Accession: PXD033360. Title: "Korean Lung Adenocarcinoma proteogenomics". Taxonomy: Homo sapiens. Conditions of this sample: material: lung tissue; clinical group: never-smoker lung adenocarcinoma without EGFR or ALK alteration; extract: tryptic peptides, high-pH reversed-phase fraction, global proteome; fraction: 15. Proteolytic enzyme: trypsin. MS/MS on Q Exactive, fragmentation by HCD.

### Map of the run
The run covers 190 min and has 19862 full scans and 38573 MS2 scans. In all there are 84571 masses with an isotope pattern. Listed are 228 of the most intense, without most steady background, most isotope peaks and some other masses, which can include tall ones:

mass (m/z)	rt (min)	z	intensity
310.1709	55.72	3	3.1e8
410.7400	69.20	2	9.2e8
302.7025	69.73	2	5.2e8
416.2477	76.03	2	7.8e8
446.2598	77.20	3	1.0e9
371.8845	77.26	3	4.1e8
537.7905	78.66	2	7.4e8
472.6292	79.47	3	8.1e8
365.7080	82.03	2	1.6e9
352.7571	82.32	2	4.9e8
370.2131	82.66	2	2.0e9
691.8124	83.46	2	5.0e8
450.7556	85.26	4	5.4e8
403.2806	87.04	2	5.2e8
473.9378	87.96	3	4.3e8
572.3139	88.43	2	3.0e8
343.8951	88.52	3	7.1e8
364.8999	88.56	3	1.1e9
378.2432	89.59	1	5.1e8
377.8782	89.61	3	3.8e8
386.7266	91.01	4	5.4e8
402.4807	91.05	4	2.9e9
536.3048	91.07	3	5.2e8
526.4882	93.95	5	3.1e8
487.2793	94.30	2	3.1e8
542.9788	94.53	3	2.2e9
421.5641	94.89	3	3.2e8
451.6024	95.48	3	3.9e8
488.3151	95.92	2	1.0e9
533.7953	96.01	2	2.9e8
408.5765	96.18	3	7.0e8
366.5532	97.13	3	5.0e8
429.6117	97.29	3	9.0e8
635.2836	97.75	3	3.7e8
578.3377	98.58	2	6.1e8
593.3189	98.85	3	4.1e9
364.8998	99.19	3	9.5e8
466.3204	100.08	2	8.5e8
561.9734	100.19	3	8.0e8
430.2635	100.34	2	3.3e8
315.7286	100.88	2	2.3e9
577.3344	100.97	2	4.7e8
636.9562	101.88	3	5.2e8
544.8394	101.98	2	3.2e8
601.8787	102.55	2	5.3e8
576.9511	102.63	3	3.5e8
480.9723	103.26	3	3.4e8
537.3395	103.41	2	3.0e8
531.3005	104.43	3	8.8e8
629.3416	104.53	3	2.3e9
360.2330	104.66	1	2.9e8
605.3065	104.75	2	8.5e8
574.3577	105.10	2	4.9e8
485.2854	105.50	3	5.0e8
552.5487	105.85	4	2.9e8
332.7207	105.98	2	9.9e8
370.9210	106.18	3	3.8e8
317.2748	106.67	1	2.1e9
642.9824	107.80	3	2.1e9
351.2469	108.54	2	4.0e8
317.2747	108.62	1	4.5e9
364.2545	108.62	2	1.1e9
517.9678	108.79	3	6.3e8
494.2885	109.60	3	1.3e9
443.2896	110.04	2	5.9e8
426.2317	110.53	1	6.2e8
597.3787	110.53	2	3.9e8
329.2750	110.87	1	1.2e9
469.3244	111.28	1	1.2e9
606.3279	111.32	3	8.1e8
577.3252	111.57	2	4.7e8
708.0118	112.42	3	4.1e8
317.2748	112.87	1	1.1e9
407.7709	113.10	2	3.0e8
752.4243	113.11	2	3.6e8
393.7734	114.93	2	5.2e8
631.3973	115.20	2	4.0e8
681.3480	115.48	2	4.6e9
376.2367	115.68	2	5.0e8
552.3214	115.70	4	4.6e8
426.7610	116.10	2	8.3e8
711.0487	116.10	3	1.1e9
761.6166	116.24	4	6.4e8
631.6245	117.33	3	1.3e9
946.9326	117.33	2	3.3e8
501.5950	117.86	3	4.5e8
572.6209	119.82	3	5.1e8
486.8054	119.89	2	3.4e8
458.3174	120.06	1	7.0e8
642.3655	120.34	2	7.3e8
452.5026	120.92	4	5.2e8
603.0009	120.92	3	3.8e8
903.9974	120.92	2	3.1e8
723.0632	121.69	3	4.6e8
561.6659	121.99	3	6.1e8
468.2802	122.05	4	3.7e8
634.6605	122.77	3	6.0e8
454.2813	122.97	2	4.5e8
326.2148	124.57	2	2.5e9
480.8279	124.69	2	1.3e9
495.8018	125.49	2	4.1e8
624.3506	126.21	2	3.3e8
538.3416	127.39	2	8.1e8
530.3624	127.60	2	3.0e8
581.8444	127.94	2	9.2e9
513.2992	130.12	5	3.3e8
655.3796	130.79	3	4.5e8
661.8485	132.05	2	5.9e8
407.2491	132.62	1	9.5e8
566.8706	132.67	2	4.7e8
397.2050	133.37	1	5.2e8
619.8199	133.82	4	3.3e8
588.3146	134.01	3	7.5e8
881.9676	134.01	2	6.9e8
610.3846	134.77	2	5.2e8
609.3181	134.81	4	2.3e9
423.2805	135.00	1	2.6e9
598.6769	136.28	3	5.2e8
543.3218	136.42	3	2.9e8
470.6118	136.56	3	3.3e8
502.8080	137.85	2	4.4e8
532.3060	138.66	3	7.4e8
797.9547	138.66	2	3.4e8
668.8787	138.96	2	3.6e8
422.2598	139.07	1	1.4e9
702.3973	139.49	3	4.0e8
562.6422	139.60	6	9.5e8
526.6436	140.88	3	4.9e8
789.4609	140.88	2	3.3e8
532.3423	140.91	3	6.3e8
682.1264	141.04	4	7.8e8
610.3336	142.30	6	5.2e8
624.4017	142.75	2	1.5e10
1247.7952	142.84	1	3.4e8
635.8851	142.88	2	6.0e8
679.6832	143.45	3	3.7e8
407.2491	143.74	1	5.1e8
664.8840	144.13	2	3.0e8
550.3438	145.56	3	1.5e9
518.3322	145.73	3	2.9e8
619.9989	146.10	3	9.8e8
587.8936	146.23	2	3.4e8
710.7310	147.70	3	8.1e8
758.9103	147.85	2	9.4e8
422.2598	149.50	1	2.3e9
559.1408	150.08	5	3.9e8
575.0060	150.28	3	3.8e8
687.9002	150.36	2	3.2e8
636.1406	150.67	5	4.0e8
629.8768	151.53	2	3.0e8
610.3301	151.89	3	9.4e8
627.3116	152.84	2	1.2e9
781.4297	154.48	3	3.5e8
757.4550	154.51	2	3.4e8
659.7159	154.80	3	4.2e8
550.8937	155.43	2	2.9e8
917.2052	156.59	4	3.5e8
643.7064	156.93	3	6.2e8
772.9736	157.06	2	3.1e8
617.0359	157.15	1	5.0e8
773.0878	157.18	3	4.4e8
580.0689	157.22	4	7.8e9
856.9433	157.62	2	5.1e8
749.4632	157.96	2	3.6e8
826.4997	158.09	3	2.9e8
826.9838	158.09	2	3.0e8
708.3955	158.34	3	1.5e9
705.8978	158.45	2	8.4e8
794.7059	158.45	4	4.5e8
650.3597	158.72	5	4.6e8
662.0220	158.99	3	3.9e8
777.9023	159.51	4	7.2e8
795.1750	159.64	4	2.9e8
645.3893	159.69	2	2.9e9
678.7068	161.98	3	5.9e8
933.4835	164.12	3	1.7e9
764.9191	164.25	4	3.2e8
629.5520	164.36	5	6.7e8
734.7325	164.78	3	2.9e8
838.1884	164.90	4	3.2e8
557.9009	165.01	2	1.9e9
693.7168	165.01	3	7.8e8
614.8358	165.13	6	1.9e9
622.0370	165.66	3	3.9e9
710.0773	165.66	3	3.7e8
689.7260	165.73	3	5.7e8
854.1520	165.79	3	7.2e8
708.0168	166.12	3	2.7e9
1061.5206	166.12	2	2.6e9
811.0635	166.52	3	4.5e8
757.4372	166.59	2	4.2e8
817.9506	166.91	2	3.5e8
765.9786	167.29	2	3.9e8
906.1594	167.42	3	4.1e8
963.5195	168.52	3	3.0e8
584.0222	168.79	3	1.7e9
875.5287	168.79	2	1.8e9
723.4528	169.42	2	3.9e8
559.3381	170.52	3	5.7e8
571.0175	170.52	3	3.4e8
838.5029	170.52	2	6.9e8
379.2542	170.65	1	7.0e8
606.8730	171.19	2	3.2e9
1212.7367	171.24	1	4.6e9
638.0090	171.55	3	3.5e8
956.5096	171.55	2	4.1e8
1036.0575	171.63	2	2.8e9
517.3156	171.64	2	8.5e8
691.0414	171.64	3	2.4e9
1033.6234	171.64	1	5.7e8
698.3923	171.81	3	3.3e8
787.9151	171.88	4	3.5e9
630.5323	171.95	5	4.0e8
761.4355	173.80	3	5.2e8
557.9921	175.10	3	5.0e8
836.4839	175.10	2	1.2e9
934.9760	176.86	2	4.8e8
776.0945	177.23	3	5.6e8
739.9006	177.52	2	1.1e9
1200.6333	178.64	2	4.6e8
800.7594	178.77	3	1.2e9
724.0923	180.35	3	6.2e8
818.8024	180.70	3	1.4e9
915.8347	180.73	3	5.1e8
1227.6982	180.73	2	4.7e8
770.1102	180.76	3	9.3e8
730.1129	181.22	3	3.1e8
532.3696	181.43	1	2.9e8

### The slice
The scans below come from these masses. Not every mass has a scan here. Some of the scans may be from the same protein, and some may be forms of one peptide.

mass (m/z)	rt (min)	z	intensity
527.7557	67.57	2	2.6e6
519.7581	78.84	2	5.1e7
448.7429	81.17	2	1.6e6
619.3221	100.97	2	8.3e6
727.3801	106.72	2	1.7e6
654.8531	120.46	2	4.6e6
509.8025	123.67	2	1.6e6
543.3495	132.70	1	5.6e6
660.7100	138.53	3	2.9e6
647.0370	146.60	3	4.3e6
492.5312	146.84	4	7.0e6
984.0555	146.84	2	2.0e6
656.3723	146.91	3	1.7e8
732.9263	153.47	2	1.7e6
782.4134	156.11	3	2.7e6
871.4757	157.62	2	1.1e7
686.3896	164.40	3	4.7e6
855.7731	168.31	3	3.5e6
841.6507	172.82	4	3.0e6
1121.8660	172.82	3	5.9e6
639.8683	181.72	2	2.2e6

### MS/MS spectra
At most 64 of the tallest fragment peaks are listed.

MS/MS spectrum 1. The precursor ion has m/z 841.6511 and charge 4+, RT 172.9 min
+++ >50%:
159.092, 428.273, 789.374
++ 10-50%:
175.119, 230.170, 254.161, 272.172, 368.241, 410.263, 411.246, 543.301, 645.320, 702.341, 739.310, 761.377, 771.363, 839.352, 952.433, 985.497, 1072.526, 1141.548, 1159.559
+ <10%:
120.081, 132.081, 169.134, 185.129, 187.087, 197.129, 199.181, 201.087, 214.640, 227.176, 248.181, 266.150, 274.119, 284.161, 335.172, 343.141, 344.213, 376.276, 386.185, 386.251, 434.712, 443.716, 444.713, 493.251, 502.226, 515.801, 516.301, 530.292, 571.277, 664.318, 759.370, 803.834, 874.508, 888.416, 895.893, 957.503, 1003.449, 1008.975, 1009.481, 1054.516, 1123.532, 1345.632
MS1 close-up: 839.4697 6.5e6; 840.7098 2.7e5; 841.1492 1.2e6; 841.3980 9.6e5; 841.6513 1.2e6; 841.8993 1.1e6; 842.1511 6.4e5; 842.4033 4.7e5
Peak identities:
175.12: y1+ +R
428.27: y3+ +PR
214.64: y3++
543.30: y4+ +D
759.37: y6+ +TD
888.42: y7+ +E
444.71: y7++
1003.45: y8+ +D
502.23: y8++
739.31: y13++
803.83: y14++ +E
839.35: y15++ +A
895.89: y16++ +L
952.43: y17++ +L
1008.98: y18++ +I
344.21: b1+ +[+229.1629]-N
530.29: b2+ +W
645.32: b3+ +D
702.34: b4+ +G
789.37: b5+ +S
985.50: b7+ +PV
1072.53: b8+ +S
1159.56: b9+ +S
1345.63: b10+ +W
410.26: y3-H2O+
411.25: y3-NH3+
771.36: b5-H2O+
1054.52: b8-H2O+
1141.55: b9-H2O+
761.38: a5+
957.50: a7+
169.13: internal PV-CO
185.13: internal LA
197.13: internal PV
199.18: internal IL-CO
201.09: internal AE
227.18: internal IL
254.16: internal PR
266.15: internal SPV-H2O
274.12: internal SW
284.16: internal SPV
159.09: W immonium
230.17: whole tag
1009.48: y18++ M+1
Shortlist:
* [+229.1629]-NWDGSPVSSWILLAESNSADDETDDPRR via the M+2 peak: secure

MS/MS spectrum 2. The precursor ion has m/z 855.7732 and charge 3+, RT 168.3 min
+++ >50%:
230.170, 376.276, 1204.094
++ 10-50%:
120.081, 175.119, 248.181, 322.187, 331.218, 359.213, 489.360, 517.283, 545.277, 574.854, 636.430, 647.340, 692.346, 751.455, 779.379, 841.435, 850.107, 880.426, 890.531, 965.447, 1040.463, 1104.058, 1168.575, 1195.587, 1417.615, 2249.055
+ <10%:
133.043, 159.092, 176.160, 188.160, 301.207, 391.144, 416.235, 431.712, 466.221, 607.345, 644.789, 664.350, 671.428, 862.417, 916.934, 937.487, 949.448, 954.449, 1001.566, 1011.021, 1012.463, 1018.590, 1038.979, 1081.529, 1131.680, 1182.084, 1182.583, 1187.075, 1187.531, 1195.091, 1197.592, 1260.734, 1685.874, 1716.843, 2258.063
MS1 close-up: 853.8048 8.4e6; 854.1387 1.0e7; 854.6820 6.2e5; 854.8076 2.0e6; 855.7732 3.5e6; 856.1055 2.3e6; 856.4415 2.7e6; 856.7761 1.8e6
Peak identities:
376.28: y1+ +K[+229.1629]
489.36: y2+ +L
636.43: y3+ +F
751.46: y4+ +D
574.85: y7++ +LQR
937.49: y13++
1011.02: y14++ +F
1104.06: y16++ +GE
359.21: b1+ +[+229.1629]-E
416.24: b2+ +G
545.28: b3+ +E
692.35: b4+ +F
779.38: b5+ +S
880.43: b6+ +T
1040.46: b7+ +C[+57.0215]
1187.53: b8+ +F
1417.62: b10+ +TE
965.45: b14++
1038.98: b15++ +F
890.53: y5-NH3+
1018.59: y6-NH3+
1131.68: y7-NH3+
862.42: b6-H2O+
331.22: a1+
517.28: a3+
664.35: a4+
1012.46: a7+
850.11: prec-NH3+++
120.08: F immonium
133.04: C(cam) immonium
230.17: whole tag
Shortlist:
* [+229.1629]-EGEFSTC[+57.0215]FTELQRDFLK[+229.1629]: secure

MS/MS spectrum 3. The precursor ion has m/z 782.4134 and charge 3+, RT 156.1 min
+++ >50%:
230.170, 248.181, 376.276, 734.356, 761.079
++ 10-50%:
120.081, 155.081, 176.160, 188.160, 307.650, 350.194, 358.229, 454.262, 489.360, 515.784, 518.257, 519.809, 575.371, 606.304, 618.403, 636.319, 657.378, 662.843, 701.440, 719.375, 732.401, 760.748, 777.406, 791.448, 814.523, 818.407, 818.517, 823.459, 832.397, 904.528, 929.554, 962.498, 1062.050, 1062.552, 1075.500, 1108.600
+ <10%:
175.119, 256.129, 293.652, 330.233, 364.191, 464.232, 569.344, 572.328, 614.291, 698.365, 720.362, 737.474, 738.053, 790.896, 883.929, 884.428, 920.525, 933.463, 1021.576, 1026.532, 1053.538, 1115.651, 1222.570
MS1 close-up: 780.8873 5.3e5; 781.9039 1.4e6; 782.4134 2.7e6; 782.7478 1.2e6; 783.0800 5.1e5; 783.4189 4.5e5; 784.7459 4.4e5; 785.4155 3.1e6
Peak identities:
376.28: y1+ +K[+229.1629]
489.36: y2+ +L
618.40: y3+ +E
358.23: b1+ +[+229.1629]-Q
636.32: b3+ +YD
518.26: b7++
734.36: b11++
790.90: b12++ +L
701.44: y4-CH4SO+
814.52: y5-CH4SO+
929.55: y6-CH4SO+
1075.50: b8-NH3+
1222.57: b9-NH3+
330.23: a1+
761.08: prec-CH4SO+++
120.08: F immonium
230.17: whole tag
Shortlist:
* [+229.1629]-QYDAGRDGFIDLM[+15.9949]ELK[+229.1629]: secure

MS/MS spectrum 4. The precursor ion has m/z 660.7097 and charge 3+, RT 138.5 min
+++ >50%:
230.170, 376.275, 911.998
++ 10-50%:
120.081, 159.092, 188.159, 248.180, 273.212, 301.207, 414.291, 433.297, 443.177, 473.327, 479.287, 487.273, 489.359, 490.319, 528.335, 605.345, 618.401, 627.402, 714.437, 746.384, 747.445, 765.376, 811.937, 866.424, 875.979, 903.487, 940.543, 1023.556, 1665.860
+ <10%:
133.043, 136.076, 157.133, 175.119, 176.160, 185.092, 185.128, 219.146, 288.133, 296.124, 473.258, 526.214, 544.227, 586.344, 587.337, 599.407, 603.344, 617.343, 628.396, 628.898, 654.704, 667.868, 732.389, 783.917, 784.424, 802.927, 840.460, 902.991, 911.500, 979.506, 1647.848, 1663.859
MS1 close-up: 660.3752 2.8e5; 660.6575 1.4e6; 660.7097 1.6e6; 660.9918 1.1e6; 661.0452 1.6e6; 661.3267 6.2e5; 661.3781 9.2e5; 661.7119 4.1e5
Peak identities:
376.28: y1+ +K[+229.1629]
489.36: y2+ +I
618.40: y3+ +E
747.45: y4+ +E
1023.56: y6+ +FE
783.92: y11++
840.46: y12++ +I
301.21: b1+ +[+229.1629]-A
414.29: b2+ +I
528.34: b3+ +N
627.40: b4+ +V
714.44: b5+ +S
479.29: b7++ +SR
617.34: b9++ +FE
746.38: b11++ +EE
802.93: b12++ +I
940.54: b7-NH3+
273.21: a1+
599.41: a4+
654.70: prec-H2O+++
120.08: F immonium
230.17: whole tag
Shortlist:
* [+229.1629]-AINVSSRFEEEIK[+229.1629]: secure

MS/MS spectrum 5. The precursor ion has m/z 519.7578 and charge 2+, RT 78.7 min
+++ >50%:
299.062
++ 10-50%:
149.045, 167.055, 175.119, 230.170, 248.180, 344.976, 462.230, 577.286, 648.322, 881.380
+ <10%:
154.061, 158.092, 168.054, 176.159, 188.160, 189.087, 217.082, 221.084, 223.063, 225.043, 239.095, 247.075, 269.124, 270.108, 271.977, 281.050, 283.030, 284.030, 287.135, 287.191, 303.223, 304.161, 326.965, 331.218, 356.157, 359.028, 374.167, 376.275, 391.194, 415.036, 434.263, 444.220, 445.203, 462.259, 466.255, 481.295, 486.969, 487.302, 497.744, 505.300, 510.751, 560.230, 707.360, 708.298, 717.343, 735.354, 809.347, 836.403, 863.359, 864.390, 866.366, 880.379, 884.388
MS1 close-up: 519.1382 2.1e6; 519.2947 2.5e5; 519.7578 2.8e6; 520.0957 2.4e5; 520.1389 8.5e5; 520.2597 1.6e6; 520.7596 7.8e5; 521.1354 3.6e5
Peak identities:
175.12: y1+ +R
304.16: y2+ +E
391.19: y3+ +S
462.23: y4+ +A
708.30: y6+ +MD
331.22: b1+ +[+229.1629]-T
462.26: b2+ +M
577.29: b3+ +D
648.32: b4+ +A
735.35: b5+ +S
864.39: b6+ +E
158.09: y1-NH3+
287.14: y2-NH3+
374.17: y3-NH3+
444.22: y4-H2O+
445.20: y4-NH3+
560.23: y5-NH3+
717.34: b5-H2O+
303.22: a1+
434.26: a2+
707.36: a5+
836.40: a6+
510.75: prec-H2O++
230.17: whole tag
Shortlist:
* [+229.1629]-TMDASER: secure

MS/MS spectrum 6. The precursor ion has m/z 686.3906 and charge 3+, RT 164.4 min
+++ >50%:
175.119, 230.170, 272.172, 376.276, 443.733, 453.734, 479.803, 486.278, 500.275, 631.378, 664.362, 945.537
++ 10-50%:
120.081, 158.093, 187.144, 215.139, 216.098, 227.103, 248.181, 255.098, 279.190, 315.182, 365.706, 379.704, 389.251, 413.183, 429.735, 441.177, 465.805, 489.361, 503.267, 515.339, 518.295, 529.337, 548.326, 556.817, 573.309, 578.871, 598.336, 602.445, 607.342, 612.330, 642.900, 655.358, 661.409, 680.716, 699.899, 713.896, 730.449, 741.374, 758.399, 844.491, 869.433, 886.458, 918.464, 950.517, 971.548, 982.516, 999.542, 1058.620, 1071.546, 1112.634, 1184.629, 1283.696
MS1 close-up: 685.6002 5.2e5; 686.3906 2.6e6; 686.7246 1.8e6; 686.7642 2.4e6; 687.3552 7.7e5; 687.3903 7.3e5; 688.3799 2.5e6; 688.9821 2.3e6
Peak identities:
175.12: y1+ +R
389.25: y3+ +TL
518.30: y4+ +E
631.38: y5+ +L
730.45: y6+ +V
844.49: y7+ +N
945.54: y8+ +T
1058.62: y9+ +L
315.18: b3++ +[+229.1629]-QRD
758.40: b4+ +E
379.70: b4++
886.46: b5+ +Q
443.73: b5++
999.54: b6+ +L
500.28: b6++
1112.63: b7+ +L
556.82: b7++
607.34: b8++ +T
664.36: b9++ +N
713.90: b10++ +V
158.09: y1-NH3+
612.33: b3-NH3+
741.37: b4-NH3+
869.43: b5-NH3+
982.52: b6-NH3+
598.34: b8-H2O++
655.36: b9-H2O++
971.55: a6+
680.72: prec-NH3+++
187.14: internal LT-CO
215.14: internal LT
216.10: internal TN
230.17: whole tag
Shortlist:
* [+229.1629]-QRDEQLLTNVLETLR: secure

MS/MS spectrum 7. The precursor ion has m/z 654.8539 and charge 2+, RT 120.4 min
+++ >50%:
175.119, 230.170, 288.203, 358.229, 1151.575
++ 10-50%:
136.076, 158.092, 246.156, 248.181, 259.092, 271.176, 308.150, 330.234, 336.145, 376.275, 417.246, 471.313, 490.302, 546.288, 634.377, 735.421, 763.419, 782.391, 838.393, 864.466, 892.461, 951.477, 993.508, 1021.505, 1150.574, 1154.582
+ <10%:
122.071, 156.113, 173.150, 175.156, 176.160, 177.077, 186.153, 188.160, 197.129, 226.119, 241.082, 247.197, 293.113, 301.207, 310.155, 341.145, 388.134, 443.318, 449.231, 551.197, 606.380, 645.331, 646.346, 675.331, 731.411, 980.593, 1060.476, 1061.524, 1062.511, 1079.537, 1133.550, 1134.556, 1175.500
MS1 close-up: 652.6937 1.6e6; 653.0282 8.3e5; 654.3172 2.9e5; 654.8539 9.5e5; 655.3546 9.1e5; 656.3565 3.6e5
Peak identities:
175.12: y1+ +R
288.20: y2+ +I
417.25: y3+ +E
546.29: y4+ +E
675.33: y5+ +E
838.39: y6+ +Y
951.48: y7+ +L
358.23: b1+ +[+229.1629]-Q
471.31: b2+ +L
634.38: b3+ +Y
763.42: b4+ +E
892.46: b5+ +E
1021.51: b6+ +E
158.09: y1-NH3+
271.18: y2-NH3+
330.23: a1+
443.32: a2+
606.38: a3+
735.42: a4+
864.47: a5+
993.51: a6+
646.35: prec-NH3++
241.08: internal EE-H2O
259.09: internal EE
293.11: internal YE
388.13: internal EEE
551.20: internal YEEE
136.08: Y immonium
230.17: whole tag
Shortlist:
* [+229.1629]-QLYEEEIR: secure

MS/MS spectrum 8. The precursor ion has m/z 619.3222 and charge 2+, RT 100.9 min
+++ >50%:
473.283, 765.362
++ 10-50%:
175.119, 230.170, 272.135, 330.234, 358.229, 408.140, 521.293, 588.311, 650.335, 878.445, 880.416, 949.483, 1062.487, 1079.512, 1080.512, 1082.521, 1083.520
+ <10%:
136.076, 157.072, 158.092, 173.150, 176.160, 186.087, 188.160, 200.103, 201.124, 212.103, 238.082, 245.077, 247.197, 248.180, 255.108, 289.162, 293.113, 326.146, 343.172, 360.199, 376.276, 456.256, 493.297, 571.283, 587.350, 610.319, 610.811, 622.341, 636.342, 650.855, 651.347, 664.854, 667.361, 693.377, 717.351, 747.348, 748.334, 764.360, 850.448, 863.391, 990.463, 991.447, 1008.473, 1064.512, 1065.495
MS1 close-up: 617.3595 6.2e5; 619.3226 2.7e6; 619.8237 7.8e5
Peak identities:
175.12: y1+ +R
289.16: y2+ +N
360.20: y3+ +A
473.28: y4+ +I
588.31: y5+ +D
717.35: y6+ +E
880.42: y7+ +Y
358.23: b1+ +[+229.1629]-Q
521.29: b2+ +Y
650.34: b3+ +E
765.36: b4+ +D
878.45: b5+ +I
949.48: b6+ +A
158.09: y1-NH3+
272.14: y2-NH3+
343.17: y3-NH3+
456.26: y4-NH3+
571.28: y5-NH3+
863.39: y7-NH3+
747.35: b4-H2O+
748.33: b4-NH3+
330.23: a1+
493.30: a2+
622.34: a3+
850.45: a5+
610.32: prec-H2O++
610.81: prec-NH3++
186.09: internal AN
245.08: internal ED
293.11: internal YE
408.14: internal YED
136.08: Y immonium
230.17: whole tag
Shortlist:
* [+229.1629]-QYEDIANR: secure

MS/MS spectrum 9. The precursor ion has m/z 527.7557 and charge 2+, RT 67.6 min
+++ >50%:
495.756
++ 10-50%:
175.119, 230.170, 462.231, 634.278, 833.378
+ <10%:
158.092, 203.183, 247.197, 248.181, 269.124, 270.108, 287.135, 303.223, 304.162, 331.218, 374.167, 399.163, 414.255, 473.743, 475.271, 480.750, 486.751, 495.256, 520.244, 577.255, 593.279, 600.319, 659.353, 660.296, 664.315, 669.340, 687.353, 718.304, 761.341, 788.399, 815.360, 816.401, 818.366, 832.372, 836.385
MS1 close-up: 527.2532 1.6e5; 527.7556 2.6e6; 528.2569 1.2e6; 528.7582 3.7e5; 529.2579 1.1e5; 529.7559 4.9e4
Against scan 5, this peptide measures about 16.00 Da heavier. Shared peaks include that scan's b1+, y1+, y2+ and y4+. Shifted by that mass: scan 5's b3+ to 593.28, b4+ to 664.32.
Peak identities:
175.12: y1+ +R
304.16: y2+ +E
462.23: y4+ +AS
577.26: y5+ +D
331.22: b1+ +[+229.1629]-T
593.28: b3+ +M[+15.9949]D
664.32: b4+ +A
158.09: y1-NH3+
287.14: y2-NH3+
374.17: y3-NH3+
660.30: y6-CH4SO+
414.26: b2-CH4SO+
600.32: b4-CH4SO+
687.35: b5-CH4SO+
303.22: a1+
495.76: prec-CH4SO++
230.17: whole tag
Shortlist:
* [+229.1629]-TM[+15.9949]DASER: secure

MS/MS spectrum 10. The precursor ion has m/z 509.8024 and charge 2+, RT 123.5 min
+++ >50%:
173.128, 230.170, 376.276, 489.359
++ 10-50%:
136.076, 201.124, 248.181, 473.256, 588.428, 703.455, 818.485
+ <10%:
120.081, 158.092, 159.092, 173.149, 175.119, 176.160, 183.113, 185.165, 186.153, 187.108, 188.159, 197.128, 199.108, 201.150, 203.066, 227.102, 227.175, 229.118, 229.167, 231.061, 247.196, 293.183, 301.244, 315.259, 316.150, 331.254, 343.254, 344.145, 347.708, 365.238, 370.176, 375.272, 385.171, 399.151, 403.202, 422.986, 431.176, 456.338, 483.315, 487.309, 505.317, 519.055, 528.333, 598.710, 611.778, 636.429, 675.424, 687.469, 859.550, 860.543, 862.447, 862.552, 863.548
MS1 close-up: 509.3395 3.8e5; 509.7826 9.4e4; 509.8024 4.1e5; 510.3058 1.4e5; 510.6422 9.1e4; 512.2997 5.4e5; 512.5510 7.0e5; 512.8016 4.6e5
Peak identities:
376.28: y1+ +K[+229.1629]
489.36: y2+ +I
588.43: y3+ +V
703.46: y4+ +D
818.49: y5+ +D
201.12: b2+ +SL
316.15: b3+ +D
431.18: b4+ +D
183.11: b2-H2O+
173.13: a2+
203.07: internal DD-CO
229.12: internal LD
231.06: internal DD
344.15: internal LDD
230.17: whole tag
Shortlist:
* SLDDVIK[+229.1629]: probable

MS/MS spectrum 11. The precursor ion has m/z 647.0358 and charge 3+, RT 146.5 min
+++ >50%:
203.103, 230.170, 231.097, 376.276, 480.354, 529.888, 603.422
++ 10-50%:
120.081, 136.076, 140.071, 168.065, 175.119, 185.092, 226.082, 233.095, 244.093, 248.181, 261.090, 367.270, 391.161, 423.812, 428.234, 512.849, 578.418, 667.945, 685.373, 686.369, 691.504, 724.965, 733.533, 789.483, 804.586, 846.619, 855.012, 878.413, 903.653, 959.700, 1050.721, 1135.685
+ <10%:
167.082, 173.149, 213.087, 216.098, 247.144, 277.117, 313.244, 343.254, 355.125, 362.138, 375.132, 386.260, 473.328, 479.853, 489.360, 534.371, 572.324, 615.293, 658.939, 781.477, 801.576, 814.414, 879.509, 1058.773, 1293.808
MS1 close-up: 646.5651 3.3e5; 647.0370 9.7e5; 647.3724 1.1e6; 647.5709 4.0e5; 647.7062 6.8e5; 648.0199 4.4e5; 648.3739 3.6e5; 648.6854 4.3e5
Peak identities:
376.28: y1+ +K[+229.1629]
733.53: y2+ +K[+229.1629]
367.27: y2++
846.62: y3+ +I
423.81: y3++
959.70: y4+ +L
480.35: y4++
1058.77: y5+ +V
529.89: y5++
603.42: y6++ +F
667.95: y7++ +E
724.97: y8++ +N
789.48: y9++ +E
855.01: y10++ +M
231.10: b2+ +TE
362.14: b3+ +M
658.94: y7-H2O++
213.09: b2-H2O+
203.10: a2+
216.10: internal EN-CO
226.08: internal EN-H2O
233.10: internal EM-CO
244.09: internal EN
247.14: internal FV
261.09: internal EM
277.12: internal EF
375.13: internal MEN
391.16: internal NEF
120.08: F immonium
230.17: whole tag
Shortlist:
* TEMENEFVLIK[+229.1629]K[+229.1629]: secure

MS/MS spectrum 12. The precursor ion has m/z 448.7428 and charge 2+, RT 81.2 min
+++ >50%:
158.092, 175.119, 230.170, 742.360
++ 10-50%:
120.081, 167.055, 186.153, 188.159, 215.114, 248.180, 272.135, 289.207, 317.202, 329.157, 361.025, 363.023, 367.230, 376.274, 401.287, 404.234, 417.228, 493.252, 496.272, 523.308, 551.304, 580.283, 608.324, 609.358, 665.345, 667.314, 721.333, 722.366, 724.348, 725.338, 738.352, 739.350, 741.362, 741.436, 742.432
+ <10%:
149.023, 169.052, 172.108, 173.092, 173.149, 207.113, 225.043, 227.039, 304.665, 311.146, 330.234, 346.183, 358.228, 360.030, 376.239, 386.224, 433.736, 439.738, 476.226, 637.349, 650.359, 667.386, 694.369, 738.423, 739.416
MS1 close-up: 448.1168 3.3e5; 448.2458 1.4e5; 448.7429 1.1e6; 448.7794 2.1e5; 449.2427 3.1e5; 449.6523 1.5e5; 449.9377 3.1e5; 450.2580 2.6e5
Peak identities:
175.12: y1+ +R
346.18: y4+ +GGG
493.25: y5+ +F
580.28: y6+ +S
317.20: b1+ +[+229.1629]-S
404.23: b2+ +S
551.30: b3+ +F
608.32: b4+ +G
665.35: b5+ +G
722.37: b6+ +G
158.09: y1-NH3+
215.11: y2-NH3+
272.14: y3-NH3+
329.16: y4-NH3+
476.23: y5-NH3+
386.22: b2-H2O+
289.21: a1+
376.24: a2+
523.31: a3+
637.35: a5+
694.37: a6+
439.74: prec-H2O++
120.08: F immonium
230.17: whole tag
Shortlist:
* [+229.1629]-SSFGGGR: secure

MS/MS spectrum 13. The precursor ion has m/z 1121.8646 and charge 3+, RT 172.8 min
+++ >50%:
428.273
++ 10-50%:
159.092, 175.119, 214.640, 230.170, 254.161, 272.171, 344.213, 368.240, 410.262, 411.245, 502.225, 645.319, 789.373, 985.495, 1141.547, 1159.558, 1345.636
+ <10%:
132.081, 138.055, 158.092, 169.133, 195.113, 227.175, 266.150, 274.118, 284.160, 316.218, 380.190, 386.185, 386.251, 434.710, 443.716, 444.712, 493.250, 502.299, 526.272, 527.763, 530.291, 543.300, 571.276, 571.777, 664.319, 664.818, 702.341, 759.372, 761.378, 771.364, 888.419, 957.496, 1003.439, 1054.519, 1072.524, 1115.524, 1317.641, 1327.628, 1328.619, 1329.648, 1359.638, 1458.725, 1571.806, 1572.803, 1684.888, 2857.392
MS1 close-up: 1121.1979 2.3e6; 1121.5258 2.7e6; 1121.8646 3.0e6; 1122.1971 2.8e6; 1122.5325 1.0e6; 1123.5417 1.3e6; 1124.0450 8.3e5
Peak identities:
175.12: y1+ +R
428.27: y3+ +PR
214.64: y3++
543.30: y4+ +D
759.37: y6+ +TD
380.19: y6++
888.42: y7+ +E
444.71: y7++
1003.44: y8+ +D
502.23: y8++
344.21: b1+ +[+229.1629]-N
530.29: b2+ +W
645.32: b3+ +D
702.34: b4+ +G
789.37: b5+ +S
985.50: b7+ +PV
1072.52: b8+ +S
1159.56: b9+ +S
1345.64: b10+ +W
1458.73: b11+ +I
1571.81: b12+ +L
1684.89: b13+ +L
158.09: y1-NH3+
410.26: y3-H2O+
411.25: y3-NH3+
526.27: y4-NH3+
771.36: b5-H2O+
1054.52: b8-H2O+
1141.55: b9-H2O+
1327.63: b10-H2O+
1328.62: b10-NH3+
316.22: a1+
502.30: a2+
761.38: a5+
957.50: a7+
1317.64: a10+
1115.52: prec-NH3+++
227.18: internal IL
254.16: internal PR
266.15: internal SPV-H2O
274.12: internal SW
284.16: internal SPV
159.09: W immonium
230.17: whole tag
1572.80: b12+ M+1
Shortlist:
* [+229.1629]-NWDGSPVSSWILLAESNSADDETDDPRR via the M+2 peak: probable

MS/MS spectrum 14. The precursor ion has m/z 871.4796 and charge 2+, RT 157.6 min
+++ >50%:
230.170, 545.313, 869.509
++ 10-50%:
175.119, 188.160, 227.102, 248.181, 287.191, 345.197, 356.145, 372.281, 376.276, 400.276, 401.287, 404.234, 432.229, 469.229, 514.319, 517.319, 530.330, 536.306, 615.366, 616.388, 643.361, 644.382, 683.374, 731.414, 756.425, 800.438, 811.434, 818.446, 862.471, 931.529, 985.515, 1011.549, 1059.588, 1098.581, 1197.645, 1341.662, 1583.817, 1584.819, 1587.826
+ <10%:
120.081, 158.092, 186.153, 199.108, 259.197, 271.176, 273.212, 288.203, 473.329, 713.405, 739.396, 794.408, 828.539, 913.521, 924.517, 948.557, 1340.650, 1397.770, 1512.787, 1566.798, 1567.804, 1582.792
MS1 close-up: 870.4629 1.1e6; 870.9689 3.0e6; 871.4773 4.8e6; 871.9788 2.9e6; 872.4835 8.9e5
Peak identities:
376.28: y1+ +K[+229.1629]
536.31: y2+ +C[+57.0215]
683.37: y3+ +F
811.43: y4+ +Q
924.52: y5+ +L
1011.55: y6+ +S
1098.58: y7+ +S
1197.65: y8+ +V
1397.77: y10+ +SL
345.20: b1+ +[+229.1629]-D
432.23: b2+ +S
545.31: b3+ +L
644.38: b4+ +V
731.41: b5+ +S
818.45: b6+ +S
931.53: b7+ +L
1059.59: b8+ +Q
794.41: y4-NH3+
713.41: b5-H2O+
800.44: b6-H2O+
913.52: b7-H2O+
404.23: a2+
517.32: a3+
616.39: a4+
862.47: prec-H2O++
120.08: F immonium
230.17: whole tag
Shortlist:
* [+229.1629]-DSLVSSLQFC[+57.0215]K[+229.1629]: secure
Looks chimeric with: [+229.1629]-GINEGGDLPEELLR (2+, m/z 870.97): y1+ 175.12, y2+ 288.20, b2+ 400.28, y3+ 401.29, b3+ 514.32, y4+ 530.33, b4+ 643.36, y6+ 756.43, y7+ 869.51, b8+ 985.52, b11+ 1340.65, y12+ 1341.66

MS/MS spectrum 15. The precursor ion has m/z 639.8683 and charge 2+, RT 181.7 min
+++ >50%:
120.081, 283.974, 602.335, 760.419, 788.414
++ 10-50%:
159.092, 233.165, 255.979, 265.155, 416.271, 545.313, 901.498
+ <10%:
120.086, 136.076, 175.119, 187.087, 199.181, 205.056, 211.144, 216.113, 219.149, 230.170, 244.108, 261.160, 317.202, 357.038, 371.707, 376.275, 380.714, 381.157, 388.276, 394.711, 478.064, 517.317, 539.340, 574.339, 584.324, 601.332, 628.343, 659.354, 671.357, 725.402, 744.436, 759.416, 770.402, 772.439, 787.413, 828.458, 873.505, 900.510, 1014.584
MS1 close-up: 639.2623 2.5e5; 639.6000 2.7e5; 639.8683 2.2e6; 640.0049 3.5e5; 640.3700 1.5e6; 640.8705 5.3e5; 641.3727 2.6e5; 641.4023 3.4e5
Peak identities:
265.16: y2+ +FV
317.20: b1+ +[+229.1629]-S
416.27: b2+ +V
545.31: b3+ +E
602.34: b4+ +G
788.41: b5+ +W
901.50: b6+ +I
1014.58: b7+ +L
584.32: b4-H2O+
770.40: b5-H2O+
388.28: a2+
517.32: a3+
574.34: a4+
760.42: a5+
873.51: a6+
216.11: internal GW-CO
233.17: internal LF-CO
244.11: internal GW
261.16: internal LF
120.08: F immonium
159.09: W immonium
230.17: whole tag
Shortlist:
* [+229.1629]-SVEGWILFV: secure

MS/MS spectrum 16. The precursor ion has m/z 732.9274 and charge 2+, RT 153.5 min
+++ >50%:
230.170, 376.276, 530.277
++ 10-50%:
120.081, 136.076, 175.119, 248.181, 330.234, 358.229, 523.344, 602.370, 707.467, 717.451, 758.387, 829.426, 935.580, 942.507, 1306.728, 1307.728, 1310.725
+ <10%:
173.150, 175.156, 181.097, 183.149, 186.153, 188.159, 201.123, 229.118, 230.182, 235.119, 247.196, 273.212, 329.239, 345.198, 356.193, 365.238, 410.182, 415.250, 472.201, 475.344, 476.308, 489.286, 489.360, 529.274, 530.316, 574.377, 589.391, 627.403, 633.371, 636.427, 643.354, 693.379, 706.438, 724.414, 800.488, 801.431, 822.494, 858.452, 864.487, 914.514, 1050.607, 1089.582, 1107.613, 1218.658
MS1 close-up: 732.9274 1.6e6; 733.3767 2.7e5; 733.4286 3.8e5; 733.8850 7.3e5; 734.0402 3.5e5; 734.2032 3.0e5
Peak identities:
376.28: y1+ +K[+229.1629]
523.34: y2+ +F
636.43: y3+ +I
707.47: y4+ +A
822.49: y5+ +D
935.58: y6+ +I
1050.61: y7+ +D
1107.61: y8+ +G
358.23: b1+ +[+229.1629]-Q
415.25: b2+ +G
530.28: b3+ +D
643.35: b4+ +I
758.39: b5+ +D
829.43: b6+ +A
942.51: b7+ +I
1089.58: b8+ +F
330.23: a1+
801.43: a6+
914.51: a7+
724.41: prec-NH3++
201.12: internal DI-CO
229.12: internal DI
120.08: F immonium
230.17: whole tag
Shortlist:
* [+229.1629]-QGDIDAIFK[+229.1629]: secure

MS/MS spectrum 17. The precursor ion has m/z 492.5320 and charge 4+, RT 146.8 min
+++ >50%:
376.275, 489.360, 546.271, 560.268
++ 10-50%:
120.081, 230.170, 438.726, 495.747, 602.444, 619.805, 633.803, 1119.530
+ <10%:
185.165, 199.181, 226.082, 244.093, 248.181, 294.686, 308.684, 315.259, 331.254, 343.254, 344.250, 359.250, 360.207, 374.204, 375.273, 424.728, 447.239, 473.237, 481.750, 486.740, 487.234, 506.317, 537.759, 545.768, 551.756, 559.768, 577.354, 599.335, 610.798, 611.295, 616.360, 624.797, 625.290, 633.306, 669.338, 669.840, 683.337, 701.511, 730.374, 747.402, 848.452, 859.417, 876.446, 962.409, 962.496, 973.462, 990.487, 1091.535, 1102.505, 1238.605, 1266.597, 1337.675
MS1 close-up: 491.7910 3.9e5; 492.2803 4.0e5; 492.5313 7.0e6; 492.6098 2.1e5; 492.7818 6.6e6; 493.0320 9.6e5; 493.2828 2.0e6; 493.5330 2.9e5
Peak identities:
376.28: y1+ +K[+229.1629]
489.36: y2+ +I
602.44: y3+ +L
701.51: y4+ +V
616.36: b3+ +[+229.1629]-RTE
308.68: b3++
747.40: b4+ +M
374.20: b4++
876.45: b5+ +E
438.73: b5++
990.49: b6+ +N
495.75: b6++
1119.53: b7+ +E
560.27: b7++
1266.60: b8+ +F
633.80: b8++
683.34: b9++ +V
359.25: y1-NH3+
599.34: b3-NH3+
730.37: b4-NH3+
859.42: b5-NH3+
973.46: b6-NH3+
486.74: b6-H2O++
487.23: b6-NH3++
1102.51: b7-NH3+
551.76: b7-NH3++
624.80: b8-H2O++
625.29: b8-NH3++
848.45: a5+
962.50: a6+
1091.54: a7+
1238.61: a8+
226.08: internal EN-H2O
244.09: internal EN
120.08: F immonium
230.17: whole tag
Shortlist:
* [+229.1629]-RTEMENEFVLIK[+229.1629]: secure

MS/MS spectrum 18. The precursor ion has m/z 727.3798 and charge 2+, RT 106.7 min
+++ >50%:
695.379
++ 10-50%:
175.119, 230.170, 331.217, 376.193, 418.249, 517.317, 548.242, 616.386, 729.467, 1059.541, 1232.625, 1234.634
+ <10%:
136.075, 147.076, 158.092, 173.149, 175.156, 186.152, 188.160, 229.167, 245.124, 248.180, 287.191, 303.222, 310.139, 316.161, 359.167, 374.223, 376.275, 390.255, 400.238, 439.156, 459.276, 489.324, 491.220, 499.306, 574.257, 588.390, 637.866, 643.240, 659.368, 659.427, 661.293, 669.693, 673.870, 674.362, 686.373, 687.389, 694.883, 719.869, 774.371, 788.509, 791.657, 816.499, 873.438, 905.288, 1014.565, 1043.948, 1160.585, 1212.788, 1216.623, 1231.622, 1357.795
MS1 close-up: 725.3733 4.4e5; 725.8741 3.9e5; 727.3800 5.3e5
Peak identities:
175.12: y1+ +R
376.19: y3+ +NS
491.22: y4+ +D
331.22: b1+ +[+229.1629]-T
418.25: b2+ +S
517.32: b3+ +V
616.39: b4+ +V
729.47: b5+ +L
816.50: b6+ +S
158.09: y1-NH3+
245.12: y2-NH3+
359.17: y3-NH3+
574.26: y5-CH4SO+
661.29: y6-CH4SO+
774.37: y7-CH4SO+
873.44: y8-CH4SO+
1059.54: y10-CH4SO+
400.24: b2-H2O+
499.31: b3-H2O+
1014.57: b8-CH4SO+
303.22: a1+
390.26: a2+
489.32: a3+
588.39: a4+
788.51: a6+
695.38: prec-CH4SO++
230.17: whole tag
Shortlist:
* [+229.1629]-TSVVLSM[+15.9949]DNSR: secure

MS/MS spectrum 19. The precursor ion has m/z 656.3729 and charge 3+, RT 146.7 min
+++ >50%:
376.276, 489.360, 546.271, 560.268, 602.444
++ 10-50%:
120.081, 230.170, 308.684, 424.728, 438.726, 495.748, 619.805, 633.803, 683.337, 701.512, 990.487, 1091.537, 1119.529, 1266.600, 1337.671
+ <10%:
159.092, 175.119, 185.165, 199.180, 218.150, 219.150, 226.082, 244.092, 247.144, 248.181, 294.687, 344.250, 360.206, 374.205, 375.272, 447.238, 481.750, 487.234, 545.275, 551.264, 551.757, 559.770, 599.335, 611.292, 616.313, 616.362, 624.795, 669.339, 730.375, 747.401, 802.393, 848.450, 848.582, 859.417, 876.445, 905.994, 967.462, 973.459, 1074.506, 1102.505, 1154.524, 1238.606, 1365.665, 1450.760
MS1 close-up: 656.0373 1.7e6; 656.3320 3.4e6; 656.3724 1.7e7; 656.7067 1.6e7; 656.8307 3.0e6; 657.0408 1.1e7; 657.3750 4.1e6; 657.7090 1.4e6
The same neutral mass as scan 17, in a different charge state and at about the same time. Recurring here: that scan's b7++, b8+, b8++, b9++, y1+, y2+, y3+ and y4+.
Peak identities:
376.28: y1+ +K[+229.1629]
489.36: y2+ +I
602.44: y3+ +L
701.51: y4+ +V
848.58: y5+ +F
616.36: b3+ +[+229.1629]-RTE
308.68: b3++
747.40: b4+ +M
374.21: b4++
876.45: b5+ +E
438.73: b5++
990.49: b6+ +N
495.75: b6++
1119.53: b7+ +E
560.27: b7++
1266.60: b8+ +F
633.80: b8++
1365.67: b9+ +V
683.34: b9++
599.34: b3-NH3+
730.38: b4-NH3+
859.42: b5-NH3+
973.46: b6-NH3+
487.23: b6-NH3++
1102.51: b7-NH3+
551.26: b7-H2O++
551.76: b7-NH3++
624.80: b8-H2O++
848.45: a5+
1091.54: a7+
1238.61: a8+
1337.67: a9+
219.15: internal FV-CO
226.08: internal EN-H2O
244.09: internal EN
247.14: internal FV
120.08: F immonium
230.17: whole tag
Shortlist:
* [+229.1629]-RTEMENEFVLIK[+229.1629]: secure
Looks chimeric with: [+229.1629]-DAEAWFTSR (2+, m/z 656.33): y1+ 175.12, b3+ 545.28, b4+ 616.31, b5+ 802.39, y8+ 967.46

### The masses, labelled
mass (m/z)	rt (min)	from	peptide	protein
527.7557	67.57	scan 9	[+229.1629]-TM[+15.9949]DASER	ALDH1A1
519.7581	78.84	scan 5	[+229.1629]-TMDASER	ALDH1A1
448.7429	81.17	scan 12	[+229.1629]-SSFGGGR	EIF4H
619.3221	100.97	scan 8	[+229.1629]-QYEDIANR	KRT8 (or a close relative)
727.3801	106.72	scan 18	[+229.1629]-TSVVLSM[+15.9949]DNSR	KRT8 (or a close relative)
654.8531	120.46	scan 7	[+229.1629]-QLYEEEIR	KRT8 (or a close relative)
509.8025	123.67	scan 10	SLDDVIK[+229.1629]	ALDH1A1
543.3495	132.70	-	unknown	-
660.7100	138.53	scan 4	[+229.1629]-AINVSSRFEEEIK[+229.1629]	EFHD2
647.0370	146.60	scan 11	TEMENEFVLIK[+229.1629]K[+229.1629]	KRT8 (or a close relative)
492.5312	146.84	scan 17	[+229.1629]-RTEMENEFVLIK[+229.1629]	KRT8 (or a close relative)
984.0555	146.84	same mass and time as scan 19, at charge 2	[+229.1629]-RTEMENEFVLIK[+229.1629]	KRT8 (or a close relative)
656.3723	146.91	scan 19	[+229.1629]-RTEMENEFVLIK[+229.1629]	KRT8 (or a close relative)
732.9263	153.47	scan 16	[+229.1629]-QGDIDAIFK[+229.1629]	EIF4H
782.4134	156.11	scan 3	[+229.1629]-QYDAGRDGFIDLM[+15.9949]ELK[+229.1629]	EFHD2 (or a close relative)
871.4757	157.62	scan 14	[+229.1629]-DSLVSSLQFC[+57.0215]K[+229.1629]	CPSF2
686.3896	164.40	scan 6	[+229.1629]-QRDEQLLTNVLETLR	CPSF2
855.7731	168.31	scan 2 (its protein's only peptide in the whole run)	[+229.1629]-EGEFSTC[+57.0215]FTELQRDFLK[+229.1629]	OAS1 (rests on one peptide)
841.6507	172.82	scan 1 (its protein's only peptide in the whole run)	[+229.1629]-NWDGSPVSSWILLAESNSADDETDDPRR via the M+2 peak	OAS1 (rests on one peptide)
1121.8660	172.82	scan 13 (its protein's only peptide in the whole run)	[+229.1629]-NWDGSPVSSWILLAESNSADDETDDPRR via the M+2 peak	OAS1 (rests on one peptide)
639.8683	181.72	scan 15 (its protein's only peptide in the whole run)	[+229.1629]-SVEGWILFV	RBM8A (rests on one peptide)

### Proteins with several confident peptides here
- Scans 1, 2 and 13: 2 peptides of 2'-5'-oligoadenylate synthase 1 (OAS1, P00973). These scans cover residues 183-199 and 334-361 of its 400 residues.
- Scans 3 and 4: 2 peptides of EF-hand domain-containing protein D2 (EFHD2, Q96C19). These scans cover residues 103-118 and 200-212 of its 240 residues. 1 of the peptides could also come from a close relative.
- Scans 5, 9 and 10: 2 peptides of Aldehyde dehydrogenase 1A1 (ALDH1A1, P00352). These scans cover residues 79-85 and 413-419 of its 501 residues.
- Scans 6 and 14: 2 peptides of Cleavage and polyadenylation specificity factor subunit 2 (CPSF2, Q9P2I0). These scans cover residues 214-228 and 612-622 of its 782 residues.
- Scans 7, 8, 11, 17, 18 and 19: 5 peptides of Keratin, type II cytoskeletal 8 (KRT8, P05787). These scans cover residues 186-198, 226-233, 242-252 and 266-273 of its 483 residues. 2 of the peptides could also come from a close relative.
- Scans 12 and 16: 2 peptides of Eukaryotic translation initiation factor 4H (EIF4H, Q15056). These scans cover residues 13-19 and 55-63 of its 248 residues.